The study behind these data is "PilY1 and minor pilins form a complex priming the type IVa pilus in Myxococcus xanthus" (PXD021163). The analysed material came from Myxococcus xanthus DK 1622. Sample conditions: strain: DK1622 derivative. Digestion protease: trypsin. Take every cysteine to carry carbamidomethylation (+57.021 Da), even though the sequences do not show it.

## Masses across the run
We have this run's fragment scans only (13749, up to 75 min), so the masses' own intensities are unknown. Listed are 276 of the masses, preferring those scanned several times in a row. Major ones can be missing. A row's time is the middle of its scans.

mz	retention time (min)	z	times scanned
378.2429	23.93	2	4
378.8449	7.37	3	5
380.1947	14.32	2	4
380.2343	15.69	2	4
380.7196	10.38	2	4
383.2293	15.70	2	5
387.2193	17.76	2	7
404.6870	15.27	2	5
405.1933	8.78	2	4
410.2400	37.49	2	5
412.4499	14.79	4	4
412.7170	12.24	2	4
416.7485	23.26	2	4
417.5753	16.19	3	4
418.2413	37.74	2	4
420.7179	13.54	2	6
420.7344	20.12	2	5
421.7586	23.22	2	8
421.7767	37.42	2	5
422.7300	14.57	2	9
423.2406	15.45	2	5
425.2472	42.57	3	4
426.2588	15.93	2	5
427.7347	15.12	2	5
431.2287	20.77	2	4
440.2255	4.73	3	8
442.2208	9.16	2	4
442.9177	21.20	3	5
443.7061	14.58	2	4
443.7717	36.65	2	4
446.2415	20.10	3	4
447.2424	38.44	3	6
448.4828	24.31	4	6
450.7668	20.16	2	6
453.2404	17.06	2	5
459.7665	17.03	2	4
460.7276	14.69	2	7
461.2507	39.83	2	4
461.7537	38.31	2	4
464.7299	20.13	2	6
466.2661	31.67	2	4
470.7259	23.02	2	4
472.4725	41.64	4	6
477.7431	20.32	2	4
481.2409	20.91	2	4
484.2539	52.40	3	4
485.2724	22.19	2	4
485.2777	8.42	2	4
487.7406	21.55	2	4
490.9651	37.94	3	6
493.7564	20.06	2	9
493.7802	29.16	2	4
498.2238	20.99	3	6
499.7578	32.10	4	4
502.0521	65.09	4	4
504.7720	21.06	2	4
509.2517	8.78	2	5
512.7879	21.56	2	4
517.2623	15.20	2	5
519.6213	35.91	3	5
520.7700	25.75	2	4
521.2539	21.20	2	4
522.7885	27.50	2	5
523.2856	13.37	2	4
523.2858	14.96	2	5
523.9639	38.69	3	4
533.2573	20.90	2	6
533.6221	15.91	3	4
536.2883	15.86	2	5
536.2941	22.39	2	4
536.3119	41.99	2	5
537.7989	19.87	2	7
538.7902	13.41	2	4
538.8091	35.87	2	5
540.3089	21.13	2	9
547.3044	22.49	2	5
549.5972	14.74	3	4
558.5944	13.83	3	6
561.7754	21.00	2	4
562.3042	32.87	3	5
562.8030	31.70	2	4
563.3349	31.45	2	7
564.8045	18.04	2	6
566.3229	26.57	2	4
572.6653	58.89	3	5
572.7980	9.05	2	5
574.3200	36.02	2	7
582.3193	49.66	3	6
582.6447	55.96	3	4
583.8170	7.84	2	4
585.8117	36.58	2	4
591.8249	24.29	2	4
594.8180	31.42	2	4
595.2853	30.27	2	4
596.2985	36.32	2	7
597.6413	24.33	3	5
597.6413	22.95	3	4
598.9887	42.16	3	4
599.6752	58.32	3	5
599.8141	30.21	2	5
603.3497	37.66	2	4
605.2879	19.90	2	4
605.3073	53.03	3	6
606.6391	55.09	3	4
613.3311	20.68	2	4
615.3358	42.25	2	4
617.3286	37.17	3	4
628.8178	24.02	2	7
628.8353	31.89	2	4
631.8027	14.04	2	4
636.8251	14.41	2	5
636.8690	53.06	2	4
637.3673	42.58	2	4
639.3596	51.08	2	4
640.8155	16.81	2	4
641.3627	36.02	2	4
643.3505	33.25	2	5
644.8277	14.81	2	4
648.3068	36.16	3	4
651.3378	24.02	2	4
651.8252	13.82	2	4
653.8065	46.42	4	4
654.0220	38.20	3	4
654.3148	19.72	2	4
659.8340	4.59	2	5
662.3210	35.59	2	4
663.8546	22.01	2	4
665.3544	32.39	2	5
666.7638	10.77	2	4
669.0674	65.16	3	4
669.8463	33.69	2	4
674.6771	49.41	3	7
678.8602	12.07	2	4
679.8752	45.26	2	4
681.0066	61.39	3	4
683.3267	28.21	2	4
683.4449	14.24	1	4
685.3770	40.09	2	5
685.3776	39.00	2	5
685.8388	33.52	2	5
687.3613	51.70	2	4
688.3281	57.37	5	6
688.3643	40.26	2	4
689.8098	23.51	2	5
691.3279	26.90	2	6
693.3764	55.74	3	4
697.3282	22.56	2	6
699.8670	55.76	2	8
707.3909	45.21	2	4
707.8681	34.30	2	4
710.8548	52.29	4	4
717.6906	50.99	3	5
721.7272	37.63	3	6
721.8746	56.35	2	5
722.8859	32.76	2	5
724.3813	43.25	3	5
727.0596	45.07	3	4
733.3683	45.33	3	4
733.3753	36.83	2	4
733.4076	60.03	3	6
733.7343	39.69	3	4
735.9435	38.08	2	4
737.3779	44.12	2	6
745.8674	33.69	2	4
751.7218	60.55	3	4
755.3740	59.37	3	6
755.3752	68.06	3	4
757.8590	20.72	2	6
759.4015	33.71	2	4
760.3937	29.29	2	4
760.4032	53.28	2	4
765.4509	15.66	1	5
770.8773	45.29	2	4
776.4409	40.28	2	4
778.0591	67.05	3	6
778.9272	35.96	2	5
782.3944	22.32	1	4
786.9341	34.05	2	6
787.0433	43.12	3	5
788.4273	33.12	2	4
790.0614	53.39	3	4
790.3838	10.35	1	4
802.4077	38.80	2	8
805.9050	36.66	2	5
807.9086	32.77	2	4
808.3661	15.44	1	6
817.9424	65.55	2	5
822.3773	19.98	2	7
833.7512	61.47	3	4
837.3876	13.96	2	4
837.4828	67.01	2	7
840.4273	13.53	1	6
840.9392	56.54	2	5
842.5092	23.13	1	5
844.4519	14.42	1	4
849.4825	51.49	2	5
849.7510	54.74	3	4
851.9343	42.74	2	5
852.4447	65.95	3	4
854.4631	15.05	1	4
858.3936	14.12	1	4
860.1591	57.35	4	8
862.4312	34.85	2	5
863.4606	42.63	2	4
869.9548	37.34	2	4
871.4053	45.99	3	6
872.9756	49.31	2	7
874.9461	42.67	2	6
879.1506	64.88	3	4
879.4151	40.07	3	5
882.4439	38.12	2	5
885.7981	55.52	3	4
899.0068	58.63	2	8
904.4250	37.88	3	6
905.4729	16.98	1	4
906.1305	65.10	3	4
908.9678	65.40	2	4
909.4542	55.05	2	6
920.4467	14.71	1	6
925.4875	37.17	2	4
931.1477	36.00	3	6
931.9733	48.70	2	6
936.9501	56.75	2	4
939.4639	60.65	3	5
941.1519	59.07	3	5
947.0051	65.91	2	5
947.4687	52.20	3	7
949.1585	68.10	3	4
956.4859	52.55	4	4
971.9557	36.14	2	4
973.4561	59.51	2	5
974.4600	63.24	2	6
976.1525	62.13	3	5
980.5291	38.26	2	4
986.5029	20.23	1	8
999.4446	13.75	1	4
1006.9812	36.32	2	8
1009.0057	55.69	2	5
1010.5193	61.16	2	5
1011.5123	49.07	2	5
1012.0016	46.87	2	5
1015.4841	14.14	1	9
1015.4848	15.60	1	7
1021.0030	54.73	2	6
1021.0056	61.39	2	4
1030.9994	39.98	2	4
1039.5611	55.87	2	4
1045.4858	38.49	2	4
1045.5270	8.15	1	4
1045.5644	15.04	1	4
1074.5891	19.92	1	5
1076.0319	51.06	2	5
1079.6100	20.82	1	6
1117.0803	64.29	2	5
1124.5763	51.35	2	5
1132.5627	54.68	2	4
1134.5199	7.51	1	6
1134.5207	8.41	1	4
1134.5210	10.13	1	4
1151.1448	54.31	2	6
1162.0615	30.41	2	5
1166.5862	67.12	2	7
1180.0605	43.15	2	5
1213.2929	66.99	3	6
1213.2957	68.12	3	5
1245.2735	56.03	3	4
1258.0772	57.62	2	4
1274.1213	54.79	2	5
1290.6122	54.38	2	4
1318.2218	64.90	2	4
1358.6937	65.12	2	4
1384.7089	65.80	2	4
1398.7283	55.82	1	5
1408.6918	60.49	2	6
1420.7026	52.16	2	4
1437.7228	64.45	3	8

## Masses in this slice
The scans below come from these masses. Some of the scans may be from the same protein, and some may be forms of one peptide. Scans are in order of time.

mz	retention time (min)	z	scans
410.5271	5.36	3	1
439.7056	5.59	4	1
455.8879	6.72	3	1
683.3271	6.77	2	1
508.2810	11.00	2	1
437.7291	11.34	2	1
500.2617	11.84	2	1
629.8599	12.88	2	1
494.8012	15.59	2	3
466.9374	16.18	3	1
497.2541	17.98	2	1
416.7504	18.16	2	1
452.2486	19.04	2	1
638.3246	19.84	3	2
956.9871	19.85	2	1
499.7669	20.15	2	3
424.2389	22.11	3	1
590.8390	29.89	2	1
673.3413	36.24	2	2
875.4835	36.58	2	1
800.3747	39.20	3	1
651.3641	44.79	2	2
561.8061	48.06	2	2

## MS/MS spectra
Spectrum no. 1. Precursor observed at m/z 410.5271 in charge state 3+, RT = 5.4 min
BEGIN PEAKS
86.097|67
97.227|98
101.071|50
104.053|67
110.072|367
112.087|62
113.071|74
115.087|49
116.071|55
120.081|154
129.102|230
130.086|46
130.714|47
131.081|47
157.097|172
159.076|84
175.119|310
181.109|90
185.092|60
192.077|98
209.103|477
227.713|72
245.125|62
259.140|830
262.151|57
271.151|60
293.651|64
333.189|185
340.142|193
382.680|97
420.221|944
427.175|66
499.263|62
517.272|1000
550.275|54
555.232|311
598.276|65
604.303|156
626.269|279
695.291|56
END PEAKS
Sequence: AHMSAGASPSASR [0.99]
Protein: LysM domain protein (MXAN_3001, Q1D813)
Annotation:
y5	517.272
y4	420.221
y5^2+	259.140
b2	209.103
imm H	110.072
b6	555.232
y1	175.119
b7	626.269
b3	340.142
y3	333.189
int(SP-CO)	157.097
y6	604.303
a2	181.109
int(SA)	159.076
imm M	104.053
b4	427.175
a7	598.276
y6-H2O^2+	293.651
imm R-NH3	112.087
y5-H2O	499.263
y2-NH3	245.125
int(SP)	185.092
y2	262.151
b8-H2O	695.291
int(SA-CO)	131.081

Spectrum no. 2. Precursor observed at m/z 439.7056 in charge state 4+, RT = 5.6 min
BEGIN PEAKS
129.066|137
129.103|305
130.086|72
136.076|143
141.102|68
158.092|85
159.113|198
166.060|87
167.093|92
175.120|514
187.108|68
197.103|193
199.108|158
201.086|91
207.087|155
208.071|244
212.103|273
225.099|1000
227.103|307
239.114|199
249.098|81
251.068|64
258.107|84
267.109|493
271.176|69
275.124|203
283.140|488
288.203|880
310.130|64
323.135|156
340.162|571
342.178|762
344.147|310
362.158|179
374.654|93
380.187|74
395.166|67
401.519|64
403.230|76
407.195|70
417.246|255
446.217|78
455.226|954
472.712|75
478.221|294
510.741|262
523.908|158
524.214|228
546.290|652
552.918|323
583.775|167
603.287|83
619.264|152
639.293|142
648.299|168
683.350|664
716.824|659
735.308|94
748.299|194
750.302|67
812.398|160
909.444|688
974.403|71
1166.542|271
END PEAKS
Sequence: VSHHEGAEPEHEELR [0.99]
Protein: Uncharacterized protein (MXAN_4506, Q1D3U8)
Annotation:
int(SH)	225.099
y7^2+	455.226
y2	288.203
y5^2+	342.178
y7	909.444
y5	683.350
y12^2+	716.824
y4	546.290
y1	175.120
int(HE)	267.109
y14^3+	552.918
int(SHH-H2O)	344.147
int(EP)	227.103
y12^3+	478.221
y10	1166.542
y8-H2O^2+	510.741
y3	417.246
int(HH)	275.124
int(HE-CO)	239.114
a2	159.113
int(SH-CO)	197.103
int(SHH)	362.158
y11^2+	648.299
y10^2+	583.775
y6	812.398
int(EP-CO)	199.108
y13^3+	523.908
int(SH-H2O)	207.087
y11-H2O^2+	639.293
int(GA)	129.066
int(AE)	201.086
y1-NH3	158.092
int(EGA)	258.107
int(HE-H2O)	249.098
y7-H2O^2+	446.217
b9^2+	472.712
y2-NH3	271.176
b2	187.108
int(HEGA)	395.166

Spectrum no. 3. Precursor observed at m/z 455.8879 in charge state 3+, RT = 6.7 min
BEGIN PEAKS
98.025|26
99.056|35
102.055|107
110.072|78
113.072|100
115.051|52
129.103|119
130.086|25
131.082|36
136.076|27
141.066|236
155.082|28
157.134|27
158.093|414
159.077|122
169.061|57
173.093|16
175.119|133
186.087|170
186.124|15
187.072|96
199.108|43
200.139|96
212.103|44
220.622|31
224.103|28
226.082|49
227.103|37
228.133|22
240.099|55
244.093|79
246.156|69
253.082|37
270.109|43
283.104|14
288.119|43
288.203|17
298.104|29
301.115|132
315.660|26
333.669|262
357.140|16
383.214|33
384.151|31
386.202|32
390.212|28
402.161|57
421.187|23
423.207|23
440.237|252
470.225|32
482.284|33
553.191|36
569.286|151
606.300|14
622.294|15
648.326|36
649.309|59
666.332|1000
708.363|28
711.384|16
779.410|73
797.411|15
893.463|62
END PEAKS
Sequence: NATGENLPEGHAR [0.99]
Protein: Uncharacterized protein (MXAN_1148, Q1DD65)
Annotation:
y6	666.332
a2	158.093
y6^2+	333.669
y4	440.237
int(TG-H2O)	141.066
b2	186.087
y1	175.119
int(GEN)	301.115
int(TG)	159.077
imm E	102.055
int(NL-CO)	200.139
int(GE)	187.072
int(EN)	244.093
imm H	110.072
y7	779.410
y2	246.156
y8	893.463
y6-NH3	649.309
b2-NH3	169.061
int(TGEN)	402.161
int(EN-H2O)	226.082
int(PE-CO)	199.108
b3-NH3	270.109
int(TGE)	288.119
int(PE)	227.103
int(TG-CO)	131.082
y6-H2O	648.326
y3	383.214
y4^2+	220.622
y7^2+	390.212
int(AT-H2O)	155.082
y4-NH3	423.207
int(NL)	228.133
int(AT)	173.093
int(GEN-H2O)	283.104

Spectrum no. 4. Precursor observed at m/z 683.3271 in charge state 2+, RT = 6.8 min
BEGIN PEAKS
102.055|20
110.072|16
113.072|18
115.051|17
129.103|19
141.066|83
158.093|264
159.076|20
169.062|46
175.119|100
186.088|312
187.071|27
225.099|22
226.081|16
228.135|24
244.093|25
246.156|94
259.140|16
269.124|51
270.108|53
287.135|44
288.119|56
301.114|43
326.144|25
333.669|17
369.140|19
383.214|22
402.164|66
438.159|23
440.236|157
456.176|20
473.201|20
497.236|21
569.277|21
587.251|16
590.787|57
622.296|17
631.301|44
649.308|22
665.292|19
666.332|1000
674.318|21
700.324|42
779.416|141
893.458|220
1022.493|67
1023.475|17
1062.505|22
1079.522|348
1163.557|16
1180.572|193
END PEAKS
The same neutral mass as scan 3, in a different charge state and at about the same time. Recurring here: scan 3's y1, y2, y3, y4, y6, y6^2+, y7 and y8.
Sequence: NATGENLPEGHAR [0.99]
Protein: Uncharacterized protein (MXAN_1148, Q1DD65)
Annotation:
y6	666.332
y10	1079.522
b2	186.088
a2	158.093
y8	893.458
y11	1180.572
y4	440.236
y7	779.416
y1	175.119
y2	246.156
int(TG-H2O)	141.066
y9	1022.493
int(TGEN)	402.164
y11^2+	590.787
int(TGE)	288.119
b3-NH3	270.108
b3-H2O	269.124
b2-NH3	169.062
b3	287.135
int(GEN)	301.114
b7	700.324
int(GE)	187.071
int(EN)	244.093
b4-H2O	326.144
int(NL)	228.135
y10-NH3	1062.505
y6-NH3	649.308
y3	383.214
y5	569.277
parent-H2O^2+	674.318
b5-NH3	456.176
int(TG)	159.076
imm E	102.055
b5	473.201
y6^2+	333.669
y11-NH3	1163.557
a3	259.140
int(EN-H2O)	226.081
imm H	110.072

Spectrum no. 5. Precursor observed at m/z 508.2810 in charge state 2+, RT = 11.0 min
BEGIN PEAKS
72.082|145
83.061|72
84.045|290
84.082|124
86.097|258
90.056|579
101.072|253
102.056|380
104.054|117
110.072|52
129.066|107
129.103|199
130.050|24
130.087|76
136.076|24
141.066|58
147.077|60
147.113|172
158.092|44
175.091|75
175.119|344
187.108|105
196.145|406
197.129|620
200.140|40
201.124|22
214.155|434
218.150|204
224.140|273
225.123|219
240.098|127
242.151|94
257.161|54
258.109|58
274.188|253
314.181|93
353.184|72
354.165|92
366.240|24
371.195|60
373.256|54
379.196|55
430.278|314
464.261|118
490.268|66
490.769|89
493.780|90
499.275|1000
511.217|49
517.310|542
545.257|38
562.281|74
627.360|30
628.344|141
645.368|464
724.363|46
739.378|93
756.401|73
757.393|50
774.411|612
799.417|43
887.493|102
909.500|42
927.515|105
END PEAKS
Sequence: QLEQSGVVR [0.99]
Protein: Outer membrane efflux protein (MXAN_4176, Q1D4S2)
Annotation:
parent-H2O^2+	499.275
y7	774.411
y5	517.310
y6	645.368
a2	214.155
imm E	102.056
y1	175.119
y4	430.278
imm E-H2O	84.045
b2-H2O	224.140
imm L/I	86.097
y2	274.188
a1	101.072
b2-NH3	225.123
imm V	72.082
y6-NH3	628.344
int(EQ-H2O)	240.098
y8	887.493
b2	242.151
y6-H2O^2+	314.181
b3-NH3	354.165
y7-H2O	756.401
b3-H2O	353.184
b3	371.195
int(EQ)	258.109
y7-NH3^2+	379.196
y3	373.256
y2-NH3	257.161
b7-H2O	724.363
y1-NH3	158.092
y6-H2O	627.360

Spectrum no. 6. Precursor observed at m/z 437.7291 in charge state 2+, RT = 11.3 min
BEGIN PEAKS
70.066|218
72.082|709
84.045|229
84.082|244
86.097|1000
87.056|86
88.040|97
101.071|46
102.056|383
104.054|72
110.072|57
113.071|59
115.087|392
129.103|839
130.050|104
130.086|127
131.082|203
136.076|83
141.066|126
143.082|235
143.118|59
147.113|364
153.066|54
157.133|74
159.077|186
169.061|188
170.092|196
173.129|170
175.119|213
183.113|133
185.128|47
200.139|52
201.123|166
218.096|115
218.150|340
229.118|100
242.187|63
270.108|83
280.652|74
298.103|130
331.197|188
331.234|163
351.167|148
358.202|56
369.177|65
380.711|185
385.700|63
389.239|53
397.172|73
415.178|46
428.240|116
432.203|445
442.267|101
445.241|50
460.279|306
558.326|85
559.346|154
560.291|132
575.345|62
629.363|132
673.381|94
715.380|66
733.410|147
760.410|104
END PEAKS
Sequence: EGEVEIAK [0.99]
Protein: RNA polymerase sigma factor RpoD (rpoD, P17531)
Annotation:
imm L/I	86.097
y1-H2O	129.103
imm V	72.082
a1	102.056
y1	147.113
y2	218.150
y4	460.279
imm K-NH3	84.082
imm E-H2O	84.045
b2-H2O	169.061
a2	159.077
y2-NH3	201.123
y3	331.234
y5	559.346
b3-H2O	298.103
y1-NH3	130.086
y4-H2O	442.267
b4-H2O	397.172
y2-H2O	200.139
b4	415.178

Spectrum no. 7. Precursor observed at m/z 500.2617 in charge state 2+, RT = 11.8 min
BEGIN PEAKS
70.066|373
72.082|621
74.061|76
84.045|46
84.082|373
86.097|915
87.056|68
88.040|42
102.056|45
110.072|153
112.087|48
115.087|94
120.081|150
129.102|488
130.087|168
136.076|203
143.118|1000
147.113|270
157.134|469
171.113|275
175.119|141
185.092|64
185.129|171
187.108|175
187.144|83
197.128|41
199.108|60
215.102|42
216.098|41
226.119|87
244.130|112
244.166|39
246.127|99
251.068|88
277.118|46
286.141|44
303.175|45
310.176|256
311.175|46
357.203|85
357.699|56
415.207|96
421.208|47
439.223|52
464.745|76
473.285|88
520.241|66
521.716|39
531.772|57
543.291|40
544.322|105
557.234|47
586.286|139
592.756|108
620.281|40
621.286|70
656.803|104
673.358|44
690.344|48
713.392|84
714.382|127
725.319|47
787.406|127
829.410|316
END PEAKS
Sequence: AVDKFEYK [0.99]
Protein: RNA polymerase sigma factor RpoD (rpoD, P17531)
Annotation:
a2	143.118
imm V	72.082
y1-H2O	129.102
imm K-NH3	84.082
y6	829.410
b2	171.113
y1	147.113
y2	310.176
imm Y	136.076
int(VD-CO)	187.108
y1-NH3	130.087
imm F	120.081
y4	586.286
y5	714.382
int(DK)	244.130
y6^2+	415.207
y7^2+	464.745
int(DKFE)	520.241
b4-NH3^2+	199.108
y5^2+	357.699
y3	439.223
b6	690.344
y3-H2O	421.208
imm E-H2O	84.045
int(FE)	277.118
imm E	102.056
b3	286.141
imm D	88.040
int(VD)	215.102
b5-H2O	543.291

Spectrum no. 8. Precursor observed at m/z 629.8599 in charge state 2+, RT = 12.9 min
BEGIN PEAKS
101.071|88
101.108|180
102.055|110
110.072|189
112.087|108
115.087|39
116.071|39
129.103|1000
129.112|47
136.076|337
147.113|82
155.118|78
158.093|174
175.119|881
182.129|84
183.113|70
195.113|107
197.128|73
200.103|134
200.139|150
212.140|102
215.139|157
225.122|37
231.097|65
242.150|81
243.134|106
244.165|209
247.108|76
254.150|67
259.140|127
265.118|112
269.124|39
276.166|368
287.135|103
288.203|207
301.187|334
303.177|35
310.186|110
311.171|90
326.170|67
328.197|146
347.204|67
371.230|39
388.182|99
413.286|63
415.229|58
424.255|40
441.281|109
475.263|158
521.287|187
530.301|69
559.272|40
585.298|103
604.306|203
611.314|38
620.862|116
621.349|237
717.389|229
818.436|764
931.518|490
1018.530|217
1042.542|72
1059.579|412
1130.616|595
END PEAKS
Sequence: KAQLTLEQTAR [0.98]
Protein: Outer membrane efflux protein (MXAN_4176, Q1D4S2)
Annotation:
y1	175.119
y7	818.436
y10	1130.616
y8	931.518
y9	1059.579
parent-NH3^2+	621.349
y6	717.389
y5	604.306
y9-H2O^2+	521.287
a1	101.108
y1-NH3	158.093
y4	475.263
int(LT)	215.139
b2	200.139
b3	328.197
int(AQ)	200.103
b3-H2O	310.186
imm E	102.055
b4	441.281
imm R-NH3	112.087
int(LE)	243.134
b3-NH3	311.171
imm Q	101.071
b2-H2O	182.129
int(QL)	242.150
int(LT-H2O)	197.128
b2-NH3	183.113
y3	347.204
a4	413.286
imm R	129.112
b4-NH3	424.255
int(LE-H2O)	225.122

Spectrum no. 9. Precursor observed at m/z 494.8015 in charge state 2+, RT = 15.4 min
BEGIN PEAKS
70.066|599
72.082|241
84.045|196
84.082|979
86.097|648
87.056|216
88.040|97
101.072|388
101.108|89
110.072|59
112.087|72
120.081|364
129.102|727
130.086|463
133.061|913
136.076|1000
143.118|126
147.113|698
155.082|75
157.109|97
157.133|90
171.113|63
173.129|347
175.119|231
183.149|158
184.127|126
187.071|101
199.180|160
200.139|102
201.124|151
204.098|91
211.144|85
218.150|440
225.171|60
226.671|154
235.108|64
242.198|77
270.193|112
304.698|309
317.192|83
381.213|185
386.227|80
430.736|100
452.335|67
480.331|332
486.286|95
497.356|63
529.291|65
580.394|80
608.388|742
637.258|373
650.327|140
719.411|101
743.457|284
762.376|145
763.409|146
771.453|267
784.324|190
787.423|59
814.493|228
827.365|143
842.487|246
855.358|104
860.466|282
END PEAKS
Sequence: RIPIQYAK [0.99]
Protein: Protein translocase subunit SecY (secY, Q1D755)
Annotation:
imm Y	136.076
imm K-NH3	84.082
b5	608.388
y1-H2O	129.102
y1	147.113
imm L/I	86.097
imm P	70.066
y1-NH3	130.086
y2	218.150
imm Q	101.072
b4	480.331
b5^2+	304.698
a6	743.457
b6	771.453
b7	842.487
a7	814.493
imm Q-NH3	84.045
y3	381.213
int(IP-CO)	183.149
y2-NH3	201.124
b2	270.193
y2-H2O	200.139
y6	719.411
parent-NH3^2+	486.286
imm K	101.108
int(IP)	211.144
b6^2+	386.227
a5	580.394
a2	242.198
imm R-NH3	112.087
a4	452.335
int(YA)	235.108

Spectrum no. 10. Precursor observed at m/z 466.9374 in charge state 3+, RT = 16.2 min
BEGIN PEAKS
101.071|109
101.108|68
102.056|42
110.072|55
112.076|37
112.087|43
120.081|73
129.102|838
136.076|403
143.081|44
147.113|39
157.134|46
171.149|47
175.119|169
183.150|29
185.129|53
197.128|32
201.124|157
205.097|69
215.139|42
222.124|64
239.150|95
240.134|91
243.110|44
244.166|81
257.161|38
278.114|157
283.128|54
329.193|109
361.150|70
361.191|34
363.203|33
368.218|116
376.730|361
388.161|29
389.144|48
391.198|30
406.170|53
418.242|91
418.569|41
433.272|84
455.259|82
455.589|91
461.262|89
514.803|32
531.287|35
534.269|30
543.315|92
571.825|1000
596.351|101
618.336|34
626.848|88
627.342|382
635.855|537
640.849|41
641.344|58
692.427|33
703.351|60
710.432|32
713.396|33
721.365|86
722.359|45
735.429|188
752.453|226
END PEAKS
Sequence: KQGGYIPGIRPGR [0.99]
Protein: Protein translocase subunit SecY (secY, Q1D755)
Annotation:
y11^2+	571.825
y12^2+	635.855
imm Y	136.076
y12-NH3^2+	627.342
y7^2+	376.730
y7	752.453
y7-NH3	735.429
y1	175.119
int(GGY)	278.114
y7-NH3^2+	368.218
y3	329.193
imm Q	101.071
b2-H2O	239.150
y10^2+	543.315
b2-NH3	240.134
parent-NH3^3+	461.262
y8^2+	433.272
b2-H2O^2+	120.081
a1	101.108
int(QGGY)	406.170
int(QGG)	243.110
imm R-NH3	112.087
b2	257.161
y9^2+	514.803
b5	534.269
int(GGYI)	391.198

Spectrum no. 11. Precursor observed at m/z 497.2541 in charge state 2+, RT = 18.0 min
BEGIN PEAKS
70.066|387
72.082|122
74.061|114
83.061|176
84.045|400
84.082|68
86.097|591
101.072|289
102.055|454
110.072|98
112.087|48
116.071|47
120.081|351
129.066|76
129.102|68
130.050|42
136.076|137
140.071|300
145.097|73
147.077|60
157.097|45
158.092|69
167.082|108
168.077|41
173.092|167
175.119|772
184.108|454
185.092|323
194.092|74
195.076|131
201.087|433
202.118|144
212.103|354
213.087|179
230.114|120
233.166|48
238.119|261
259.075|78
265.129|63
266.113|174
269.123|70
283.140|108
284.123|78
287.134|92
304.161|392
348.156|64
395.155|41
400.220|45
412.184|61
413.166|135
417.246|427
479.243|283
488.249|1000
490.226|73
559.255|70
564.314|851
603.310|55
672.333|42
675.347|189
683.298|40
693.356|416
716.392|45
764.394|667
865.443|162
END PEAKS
Sequence: QTAEFIER [0.99]
Protein: Protein translocase subunit SecY (secY, Q1D755)
Annotation:
parent-H2O^2+	488.249
y4	564.314
y1	175.119
y6	764.394
imm L/I	86.097
imm E	102.055
int(AE)	201.087
y3	417.246
y5	693.356
imm E-H2O	84.045
y2	304.161
b2-H2O	212.103
imm F	120.081
a1	101.072
y5-H2O	675.347
b2-NH3	213.087
int(TA)	173.092
y7	865.443
a2	202.118
b4-NH3	413.166
b2	230.114
imm T	74.061
b3-H2O	283.140
y2-NH3	287.134
b3-NH3	284.123
int(TA-CO)	145.097
b5-H2O	559.255
y1-NH3	158.092
int(AEF)	348.156
b4-H2O	412.184
imm R-NH3	112.087
y3-NH3	400.220
b6-H2O	672.333

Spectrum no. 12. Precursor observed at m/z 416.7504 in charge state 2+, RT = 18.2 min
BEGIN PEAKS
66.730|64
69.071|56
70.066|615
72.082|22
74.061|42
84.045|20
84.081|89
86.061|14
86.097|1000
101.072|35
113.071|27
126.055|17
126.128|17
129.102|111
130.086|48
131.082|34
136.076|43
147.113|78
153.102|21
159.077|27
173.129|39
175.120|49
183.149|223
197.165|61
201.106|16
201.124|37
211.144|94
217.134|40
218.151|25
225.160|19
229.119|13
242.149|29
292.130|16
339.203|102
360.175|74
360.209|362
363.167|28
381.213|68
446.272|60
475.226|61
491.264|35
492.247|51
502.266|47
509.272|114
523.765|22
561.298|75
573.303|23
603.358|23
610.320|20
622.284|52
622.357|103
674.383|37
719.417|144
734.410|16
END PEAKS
Relative to scan 9, this peptide measures about 156.10 Da lighter. Recurring here: scan 9's y1, y2, y3 and y6.
Sequence: IPIQYAK [0.99]
Protein: Protein translocase subunit SecY (secY, Q1D755)
Annotation:
imm L/I	86.097
imm P	70.066
y6^2+	360.209
a2	183.149
y6	719.417
y4	509.272
y1-H2O	129.102
y5	622.357
int(PIQ)	339.203
b2	211.144
imm K-NH3	84.081
y1	147.113
y3	381.213
y4-NH3	492.247
y1-NH3	130.086
int(PIQY)	502.266
imm Y	136.076
y2-NH3	201.124
y4-H2O	491.264
imm Q	101.072
int(IQ)	242.149
int(QYA)	363.167
y2	218.151
int(PIQYA)	573.303
imm Q-NH3	84.045
int(QY)	292.130

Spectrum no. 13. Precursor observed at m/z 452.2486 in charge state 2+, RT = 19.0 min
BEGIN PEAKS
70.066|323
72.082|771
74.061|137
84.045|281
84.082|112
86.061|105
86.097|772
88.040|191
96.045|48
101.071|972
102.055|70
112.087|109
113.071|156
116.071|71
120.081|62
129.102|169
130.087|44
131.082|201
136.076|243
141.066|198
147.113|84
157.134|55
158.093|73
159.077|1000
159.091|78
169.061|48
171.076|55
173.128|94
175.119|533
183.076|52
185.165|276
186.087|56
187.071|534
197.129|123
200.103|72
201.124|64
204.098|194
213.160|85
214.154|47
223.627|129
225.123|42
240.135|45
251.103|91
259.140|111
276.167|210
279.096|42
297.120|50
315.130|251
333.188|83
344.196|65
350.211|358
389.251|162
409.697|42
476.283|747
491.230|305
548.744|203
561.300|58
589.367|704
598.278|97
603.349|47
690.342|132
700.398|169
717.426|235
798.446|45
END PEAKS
Sequence: DAQLSLTR [0.99]
Protein: Outer membrane efflux protein (MXAN_4176, Q1D4S2)
Annotation:
a2	159.077
imm Q	101.071
imm L/I	86.097
y4	476.283
y5	589.367
b2	187.071
y1	175.119
y6-H2O^2+	350.211
imm Q-NH3	84.045
b3	315.130
y6	717.426
y2	276.167
a1	88.040
y6-NH3	700.398
y3	389.251
imm T	74.061
y2-NH3	259.140
imm R-NH3	112.087
int(LS-CO)	173.128
y1-NH3	158.093
int(AQ)	200.103
int(LS)	201.124
b3-H2O	297.120
b2-H2O	169.061

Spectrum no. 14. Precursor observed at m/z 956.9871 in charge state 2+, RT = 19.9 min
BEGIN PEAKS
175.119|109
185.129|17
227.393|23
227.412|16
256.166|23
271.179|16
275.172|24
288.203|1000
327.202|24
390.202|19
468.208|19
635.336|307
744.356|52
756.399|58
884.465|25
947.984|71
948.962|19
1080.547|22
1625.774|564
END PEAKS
Sequence: LAAAAMDATGRQPAAGGDIR [0.90]
Protein: ATP synthase subunit c (atpE, Q1DF99)
Annotation:
y2	288.203
b18	1625.774
y13^2+	635.336
y1	175.119
parent-H2O^2+	947.984
y8	756.399
y9	884.465
b4	327.202
b3	256.166
y11-NH3	1080.547
b2	185.129
y2-NH3	271.179

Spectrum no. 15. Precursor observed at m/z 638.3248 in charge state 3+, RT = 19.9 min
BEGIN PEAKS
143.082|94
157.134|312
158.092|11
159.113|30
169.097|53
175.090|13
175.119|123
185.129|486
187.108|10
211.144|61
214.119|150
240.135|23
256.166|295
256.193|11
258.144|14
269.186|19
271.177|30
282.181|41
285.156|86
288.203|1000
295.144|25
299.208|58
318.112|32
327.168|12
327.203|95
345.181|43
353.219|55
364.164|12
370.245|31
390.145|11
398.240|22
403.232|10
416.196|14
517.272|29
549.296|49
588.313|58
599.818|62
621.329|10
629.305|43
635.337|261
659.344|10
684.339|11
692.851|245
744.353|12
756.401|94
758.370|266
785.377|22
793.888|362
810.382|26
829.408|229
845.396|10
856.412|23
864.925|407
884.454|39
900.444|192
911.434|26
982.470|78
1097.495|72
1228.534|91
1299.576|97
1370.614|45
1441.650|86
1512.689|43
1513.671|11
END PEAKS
Same neutral mass as scan 14, in a different charge state and at about the same time. Shared peaks include that scan's b2, b3, b4, y1, y2, y8, y9 and y13^2+.
Sequence: LAAAAMDATGRQPAAGGDIR [0.99]
Protein: ATP synthase subunit c (atpE, Q1DF99)
Annotation:
y2	288.203
b2	185.129
y18^2+	864.925
y16^2+	793.888
a2	157.134
b3	256.166
y15^2+	758.370
y13^2+	635.337
y14^2+	692.851
y17^2+	829.408
y19^2+	900.444
int(AAA)	214.119
y1	175.119
b4	327.203
int(AA)	143.082
y8	756.401
int(AAAA)	285.156
y12^2+	599.818
a4	299.208
y6	588.313
int(PA)	169.097
y11^2+	549.296
y9	884.454
int(AMD)	318.112
a5	370.245
y2-NH3	271.177
y5	517.272
y18-NH3^2+	856.412
int(PAA)	240.135
b5	398.240
y16-NH3^2+	785.377
y1-NH3	158.092
y14-NH3^2+	684.339
y3	403.232
y7	659.344

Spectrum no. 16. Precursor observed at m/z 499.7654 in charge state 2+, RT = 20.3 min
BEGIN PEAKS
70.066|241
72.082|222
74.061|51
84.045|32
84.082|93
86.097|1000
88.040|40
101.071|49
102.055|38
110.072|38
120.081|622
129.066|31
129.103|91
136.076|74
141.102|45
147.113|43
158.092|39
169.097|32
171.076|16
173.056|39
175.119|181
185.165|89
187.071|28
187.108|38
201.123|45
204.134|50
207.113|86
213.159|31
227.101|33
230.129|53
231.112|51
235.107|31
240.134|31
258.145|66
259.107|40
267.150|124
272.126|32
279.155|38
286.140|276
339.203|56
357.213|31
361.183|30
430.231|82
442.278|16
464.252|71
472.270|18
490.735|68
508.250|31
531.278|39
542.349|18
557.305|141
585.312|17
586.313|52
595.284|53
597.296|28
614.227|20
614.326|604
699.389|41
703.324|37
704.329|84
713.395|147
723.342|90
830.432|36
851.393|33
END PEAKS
Sequence: GDLVGPVGER [0.99]
Protein: LysM domain protein (MXAN_3001, Q1D813)
Annotation:
imm L/I	86.097
y6	614.326
b3	286.140
imm P	70.066
imm V	72.082
y1	175.119
y7	713.395
y5	557.305
int(LV-CO)	185.165
a3	258.145
imm D	88.040
b2	173.056
y1-NH3	158.092
imm E	102.055
y5^2+	279.155
imm E-H2O	84.045
int(LV)	213.159
y3	361.183
int(GE)	187.071
y6-NH3	597.296

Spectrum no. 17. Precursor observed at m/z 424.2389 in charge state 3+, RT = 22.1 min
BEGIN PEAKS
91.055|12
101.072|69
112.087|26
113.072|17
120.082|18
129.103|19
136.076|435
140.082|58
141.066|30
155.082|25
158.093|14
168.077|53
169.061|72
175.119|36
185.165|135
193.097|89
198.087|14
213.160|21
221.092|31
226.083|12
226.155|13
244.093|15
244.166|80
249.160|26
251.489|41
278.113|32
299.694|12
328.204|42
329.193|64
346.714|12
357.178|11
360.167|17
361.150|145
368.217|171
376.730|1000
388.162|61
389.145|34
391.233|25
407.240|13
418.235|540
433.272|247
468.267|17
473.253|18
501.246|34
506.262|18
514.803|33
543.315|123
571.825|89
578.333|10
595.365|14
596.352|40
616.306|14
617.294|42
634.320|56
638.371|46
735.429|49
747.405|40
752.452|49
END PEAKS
Against scan 10, the neutral mass is about 128.10 Da lighter. Recurring here: that scan's y1, y3, y7, y7^2+, y8^2+, y9^2+, y10^2+ and y11^2+.
Sequence: QGGYIPGIRPGR [0.99]
Protein: Protein translocase subunit SecY (secY, Q1D755)
Annotation:
y7^2+	376.730
parent-H2O^3+	418.235
imm Y	136.076
y8^2+	433.272
y7-NH3^2+	368.217
y10^2+	543.315
y11^2+	571.825
int(GY-CO)	193.097
b2-NH3	169.061
a1	101.072
y3	329.193
b4-H2O	388.162
b2-H2O	168.077
y7-NH3	735.429
y7	752.452
y6-NH3	638.371
y6^2+	328.204
y1	175.119
b4-NH3	389.145
b5-H2O	501.246
y9^2+	514.803
int(GGY)	278.113
int(GY)	221.092
imm R-NH3	112.087
int(PG)	155.082
y4-NH3	468.267
b6	616.306
a2	158.093
b3-NH3	226.083
y5^2+	299.694
Likely interfering peptide: VLQDFPK, 2+, precursor 423.74. Ions: b2 213.160, y2 244.166, y3 391.233, y4 506.262, y5 634.320, y6 747.405

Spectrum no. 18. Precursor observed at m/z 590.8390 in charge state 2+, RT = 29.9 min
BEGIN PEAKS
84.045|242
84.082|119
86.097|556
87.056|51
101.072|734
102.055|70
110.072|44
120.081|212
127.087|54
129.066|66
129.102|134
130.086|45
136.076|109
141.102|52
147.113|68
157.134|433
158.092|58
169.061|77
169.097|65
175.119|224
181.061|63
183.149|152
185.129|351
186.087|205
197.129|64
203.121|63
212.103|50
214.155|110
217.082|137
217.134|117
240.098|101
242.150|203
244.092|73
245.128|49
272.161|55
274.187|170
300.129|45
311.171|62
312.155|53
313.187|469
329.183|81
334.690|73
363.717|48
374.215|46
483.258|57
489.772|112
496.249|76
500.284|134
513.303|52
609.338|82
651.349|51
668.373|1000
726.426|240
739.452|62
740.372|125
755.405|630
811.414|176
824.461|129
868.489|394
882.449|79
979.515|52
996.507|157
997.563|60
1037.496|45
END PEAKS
Sequence: ALQLSPAPEVR [0.99]
Protein: TPR domain protein (MXAN_6052, Q1CZI6)
Annotation:
y6	668.373
imm Q	101.072
y7	755.405
imm L/I	86.097
b3	313.187
a2	157.134
y8	868.489
b2	185.129
imm E-H2O	84.045
y1	175.119
int(LQ)	242.150
y2	274.187
y4	500.284
y9-H2O^2+	489.772
int(LQ-CO)	214.155
int(QLS)	329.183
y6^2+	334.690
imm E	102.055
int(PA)	169.097
int(QLS-H2O)	311.171
y1-NH3	158.092
y4-NH3	483.258
int(PA-CO)	141.102
b5	513.303
y9-NH3	979.515
y6-NH3	651.349

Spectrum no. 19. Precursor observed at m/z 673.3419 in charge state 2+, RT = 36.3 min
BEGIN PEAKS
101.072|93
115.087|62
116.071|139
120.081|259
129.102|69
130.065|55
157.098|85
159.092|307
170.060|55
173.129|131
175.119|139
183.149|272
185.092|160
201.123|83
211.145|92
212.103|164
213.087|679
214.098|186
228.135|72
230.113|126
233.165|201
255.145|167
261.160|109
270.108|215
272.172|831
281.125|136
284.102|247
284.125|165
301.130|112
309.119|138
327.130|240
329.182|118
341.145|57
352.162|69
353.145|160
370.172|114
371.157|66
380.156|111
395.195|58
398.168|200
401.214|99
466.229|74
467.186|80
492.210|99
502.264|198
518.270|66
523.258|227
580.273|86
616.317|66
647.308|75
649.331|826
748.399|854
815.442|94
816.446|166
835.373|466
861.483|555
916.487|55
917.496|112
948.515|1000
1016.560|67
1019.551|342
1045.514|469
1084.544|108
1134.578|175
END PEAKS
Sequence: GGPDASLVFTEPR [0.99]
Protein: Outer membrane efflux protein (MXAN_4176, Q1D4S2)
Annotation:
y8	948.515
y6	748.399
y2	272.172
y5	649.331
int(PD)	213.087
y7	861.483
y9	1019.551
imm F	120.081
b4	327.130
int(GPD)	270.108
b5	398.168
y4	502.264
y10	1134.578
y2-NH3	255.145
int(PDA)	284.125
b3	212.103
int(PD-CO)	185.092
y1	175.119
b4-H2O	309.119
int(SL-CO)	173.129
a5	370.172
b5-H2O	380.156
y3	401.214
b7-H2O	580.273
int(SL)	201.123
b6-H2O	467.186
y11^2+	616.317
int(PDAS)	371.157
int(GPDA)	341.145
Likely interfering peptide: WNPLGMETQNR, 2+, precursor 673.32. Ions: b2 301.130, y4 518.270, y5 647.308, y7 835.373, y9 1045.514

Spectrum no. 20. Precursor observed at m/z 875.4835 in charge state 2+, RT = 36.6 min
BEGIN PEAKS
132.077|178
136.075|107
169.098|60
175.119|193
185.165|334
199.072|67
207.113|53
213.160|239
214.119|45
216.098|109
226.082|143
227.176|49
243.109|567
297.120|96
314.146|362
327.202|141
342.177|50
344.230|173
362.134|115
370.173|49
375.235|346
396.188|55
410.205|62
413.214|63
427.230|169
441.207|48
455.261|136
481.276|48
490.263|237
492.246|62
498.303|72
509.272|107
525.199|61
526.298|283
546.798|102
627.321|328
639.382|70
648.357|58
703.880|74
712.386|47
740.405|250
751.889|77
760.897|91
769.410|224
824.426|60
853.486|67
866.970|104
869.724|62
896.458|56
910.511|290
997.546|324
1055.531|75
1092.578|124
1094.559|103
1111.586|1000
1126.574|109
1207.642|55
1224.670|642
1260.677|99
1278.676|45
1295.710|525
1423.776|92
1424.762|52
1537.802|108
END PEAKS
Sequence: LVNQAINSGLLHDSLR [0.99]
Protein: Uncharacterized protein (MXAN_1148, Q1DD65)
Annotation:
y10	1111.586
y11	1224.670
int(NQ)	243.109
y12	1295.710
int(NQA)	314.146
y3	375.235
a2	185.165
y5	627.321
y9	997.546
y8	910.511
b5	526.298
y6	740.405
b2	213.160
y4	490.263
y14^2+	769.410
y1	175.119
int(NQAI)	427.230
b3	327.202
b4	455.261
y14	1537.802
b5-NH3	509.272
parent-NH3^2+	866.970
y10-NH3	1094.559
y13	1423.776
y14-NH3^2+	760.897
y13-NH3^2+	703.880
a5	498.303
b6	639.382
y7	853.486
int(VNQA)	413.214
y12^2+	648.357
y11-NH3	1207.642
int(VNQ)	342.177
int(LL)	227.176
y13^2+	712.386
y12-NH3	1278.676
int(VN)	214.119

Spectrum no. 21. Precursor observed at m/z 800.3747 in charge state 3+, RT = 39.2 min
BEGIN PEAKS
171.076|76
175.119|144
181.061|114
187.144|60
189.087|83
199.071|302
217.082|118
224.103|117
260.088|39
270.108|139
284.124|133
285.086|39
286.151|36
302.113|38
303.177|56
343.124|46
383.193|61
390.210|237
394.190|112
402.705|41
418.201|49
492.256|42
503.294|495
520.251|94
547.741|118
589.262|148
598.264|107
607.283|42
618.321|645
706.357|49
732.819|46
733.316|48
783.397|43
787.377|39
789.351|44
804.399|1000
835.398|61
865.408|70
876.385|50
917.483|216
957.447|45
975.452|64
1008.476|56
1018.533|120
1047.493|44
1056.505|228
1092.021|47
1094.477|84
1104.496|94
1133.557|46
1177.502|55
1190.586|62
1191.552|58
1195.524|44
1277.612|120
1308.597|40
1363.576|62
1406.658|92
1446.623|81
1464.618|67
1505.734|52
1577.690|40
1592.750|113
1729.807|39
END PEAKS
Sequence: ESAPGEVHSVESGDTLWDLSQR [0.99]
Protein: LysM domain protein (MXAN_3001, Q1D813)
Annotation:
y6	804.399
y5	618.321
y4	503.294
b2-H2O	199.071
y3	390.210
y19^2+	1056.505
y7	917.483
y1	175.119
b3-H2O	270.108
int(PGE)	284.124
y11	1277.612
y8	1018.533
b2	217.082
y14	1592.750
y6-NH3^2+	394.190
b11-H2O	1104.496
int(PGEVH)	520.251
y12	1406.658
a2	189.087
y15^2+	865.408
b15-H2O	1464.618
b10-H2O	975.452
b14-H2O	1363.576
y10	1190.586
int(PGEV)	383.193
y2	303.177
y13	1505.734
b9-H2O	876.385
b15-H2O^2+ isotope	733.316
y20^2+	1092.021
y9	1133.557
b15-H2O^2+	732.819
b8-H2O	789.351
y19-H2O^2+	1047.493
int(PGEVHS)	607.283
y6^2+	402.705
y15	1729.807
int(SGD)	260.088
y6-NH3	787.377
int(WD)	302.113
y2-NH3	286.151

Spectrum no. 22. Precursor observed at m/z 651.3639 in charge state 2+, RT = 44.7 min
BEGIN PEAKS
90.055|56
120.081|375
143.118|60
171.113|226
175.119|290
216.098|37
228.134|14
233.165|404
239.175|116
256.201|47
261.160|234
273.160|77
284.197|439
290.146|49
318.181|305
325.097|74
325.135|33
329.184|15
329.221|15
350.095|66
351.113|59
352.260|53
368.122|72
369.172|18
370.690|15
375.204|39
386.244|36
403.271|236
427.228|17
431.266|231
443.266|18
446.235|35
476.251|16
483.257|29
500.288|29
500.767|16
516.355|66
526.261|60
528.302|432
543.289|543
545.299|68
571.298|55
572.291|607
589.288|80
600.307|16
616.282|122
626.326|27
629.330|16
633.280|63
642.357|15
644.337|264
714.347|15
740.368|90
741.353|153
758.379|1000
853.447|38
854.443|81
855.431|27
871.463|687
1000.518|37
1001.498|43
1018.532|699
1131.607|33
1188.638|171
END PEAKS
Sequence: IGIFINTPGVDR [0.99]
Protein: Protein translocase subunit SecY (secY, Q1D755)
Annotation:
y7	758.379
y9	1018.532
y8	871.463
y5	543.289
b3	284.197
int(IF-CO)	233.165
imm F	120.081
int(GIF)	318.181
y1	175.119
y6	644.337
a4	403.271
int(IF)	261.160
b4	431.266
b2	171.113
y11	1188.638
y7-NH3	741.353
y7-H2O	740.368
y8-NH3	854.443
a2	143.118
y5-NH3	526.261
y2	290.146
a3	256.201
y9-NH3	1001.498
int(FIN)	375.204
y8-H2O	853.447
int(NT)	216.098
y9-H2O	1000.518
y4	446.235
y10	1131.607
y6-H2O	626.326
y8-H2O^2+	427.228
y9-H2O^2+	500.767
int(FINT)	476.251
int(INT)	329.184
y7-H2O^2+	370.690
parent-H2O^2+	642.357
int(IN)	228.134

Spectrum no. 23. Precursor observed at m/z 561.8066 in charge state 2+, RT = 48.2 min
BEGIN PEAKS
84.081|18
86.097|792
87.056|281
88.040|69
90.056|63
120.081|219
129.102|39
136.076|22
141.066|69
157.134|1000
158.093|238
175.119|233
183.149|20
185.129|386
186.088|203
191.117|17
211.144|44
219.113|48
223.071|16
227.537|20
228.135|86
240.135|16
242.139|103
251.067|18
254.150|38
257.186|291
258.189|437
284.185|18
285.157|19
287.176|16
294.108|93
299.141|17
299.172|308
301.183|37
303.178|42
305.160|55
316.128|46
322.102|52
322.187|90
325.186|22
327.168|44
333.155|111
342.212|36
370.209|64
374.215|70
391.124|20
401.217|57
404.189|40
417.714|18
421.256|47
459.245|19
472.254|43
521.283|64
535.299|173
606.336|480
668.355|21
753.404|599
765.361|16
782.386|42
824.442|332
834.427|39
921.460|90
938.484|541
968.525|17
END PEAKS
Sequence: ALNAFANVFR [0.99]
Protein: Protein translocase subunit SecY (secY, Q1D755)
Annotation:
a2	157.134
imm L/I	86.097
y6	753.404
y8	938.484
y5	606.336
b2	185.129
y7	824.442
b3	299.172
imm N	87.056
y1-NH3	158.093
y1	175.119
imm F	120.081
int(NA)	186.088
y4	535.299
int(NAF)	333.155
y8-NH3	921.460
y2	322.187
int(LN)	228.135
b4	370.209
y2-NH3	305.160
int(AF)	219.113
y3	421.256
a4	342.212
int(ANV)	285.157
int(AF-CO)	191.117

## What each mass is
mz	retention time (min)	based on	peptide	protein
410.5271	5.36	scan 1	AHMSAGASPSASR	LysM domain protein (Q1D813)
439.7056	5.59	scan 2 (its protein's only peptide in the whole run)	VSHHEGAEPEHEELR	Uncharacterized protein (Q1D3U8) (rests on one peptide)
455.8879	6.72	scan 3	NATGENLPEGHAR	Uncharacterized protein (Q1DD65)
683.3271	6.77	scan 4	NATGENLPEGHAR	Uncharacterized protein (Q1DD65)
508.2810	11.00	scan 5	QLEQSGVVR	Outer membrane efflux protein (Q1D4S2)
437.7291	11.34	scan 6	EGEVEIAK	rpoD
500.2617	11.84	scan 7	AVDKFEYK	rpoD
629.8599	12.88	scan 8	KAQLTLEQTAR	Outer membrane efflux protein (Q1D4S2)
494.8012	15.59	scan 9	RIPIQYAK	secY
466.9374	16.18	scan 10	KQGGYIPGIRPGR	secY
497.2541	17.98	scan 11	QTAEFIER	secY
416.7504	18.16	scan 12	IPIQYAK	secY
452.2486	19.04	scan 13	DAQLSLTR	Outer membrane efflux protein (Q1D4S2)
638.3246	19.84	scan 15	LAAAAMDATGRQPAAGGDIR	atpE
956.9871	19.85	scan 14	LAAAAMDATGRQPAAGGDIR	atpE
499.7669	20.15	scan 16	GDLVGPVGER	LysM domain protein (Q1D813)
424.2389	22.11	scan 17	QGGYIPGIRPGR	secY
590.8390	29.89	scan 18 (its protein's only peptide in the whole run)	ALQLSPAPEVR	TPR domain protein (Q1CZI6) (rests on one peptide)
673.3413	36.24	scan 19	GGPDASLVFTEPR	Outer membrane efflux protein (Q1D4S2)
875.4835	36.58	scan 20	LVNQAINSGLLHDSLR	Uncharacterized protein (Q1DD65)
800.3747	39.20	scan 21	ESAPGEVHSVESGDTLWDLSQR	LysM domain protein (Q1D813)
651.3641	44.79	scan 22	IGIFINTPGVDR	secY
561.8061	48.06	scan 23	ALNAFANVFR	secY

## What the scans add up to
- Scans 1, 16 and 21: 3 peptides of LysM domain protein (MXAN_3001, Q1D813). These scans cover residues 74-95, 277-286 and 399-411 of its 411 residues.
- Scans 3, 4 and 20: 2 peptides of Uncharacterized protein (MXAN_1148, Q1DD65). These scans cover residues 205-217 and 280-295 of its 370 residues.
- Scans 5, 8, 13 and 19: 4 peptides of Outer membrane efflux protein (MXAN_4176, Q1D4S2). These scans cover residues 123-131, 300-312, 346-356 and 409-416 of its 448 residues.
- Scans 6 and 7: 2 peptides of RNA polymerase sigma factor RpoD (rpoD, P17531). These scans cover residues 215-222 and 510-517 of its 708 residues.
- Scans 9, 10, 11, 12, 17, 22 and 23: 7 peptides of Protein translocase subunit SecY (secY, Q1D755). These scans cover residues 2-11, 31-42, 249-256 and 348-368 of its 448 residues.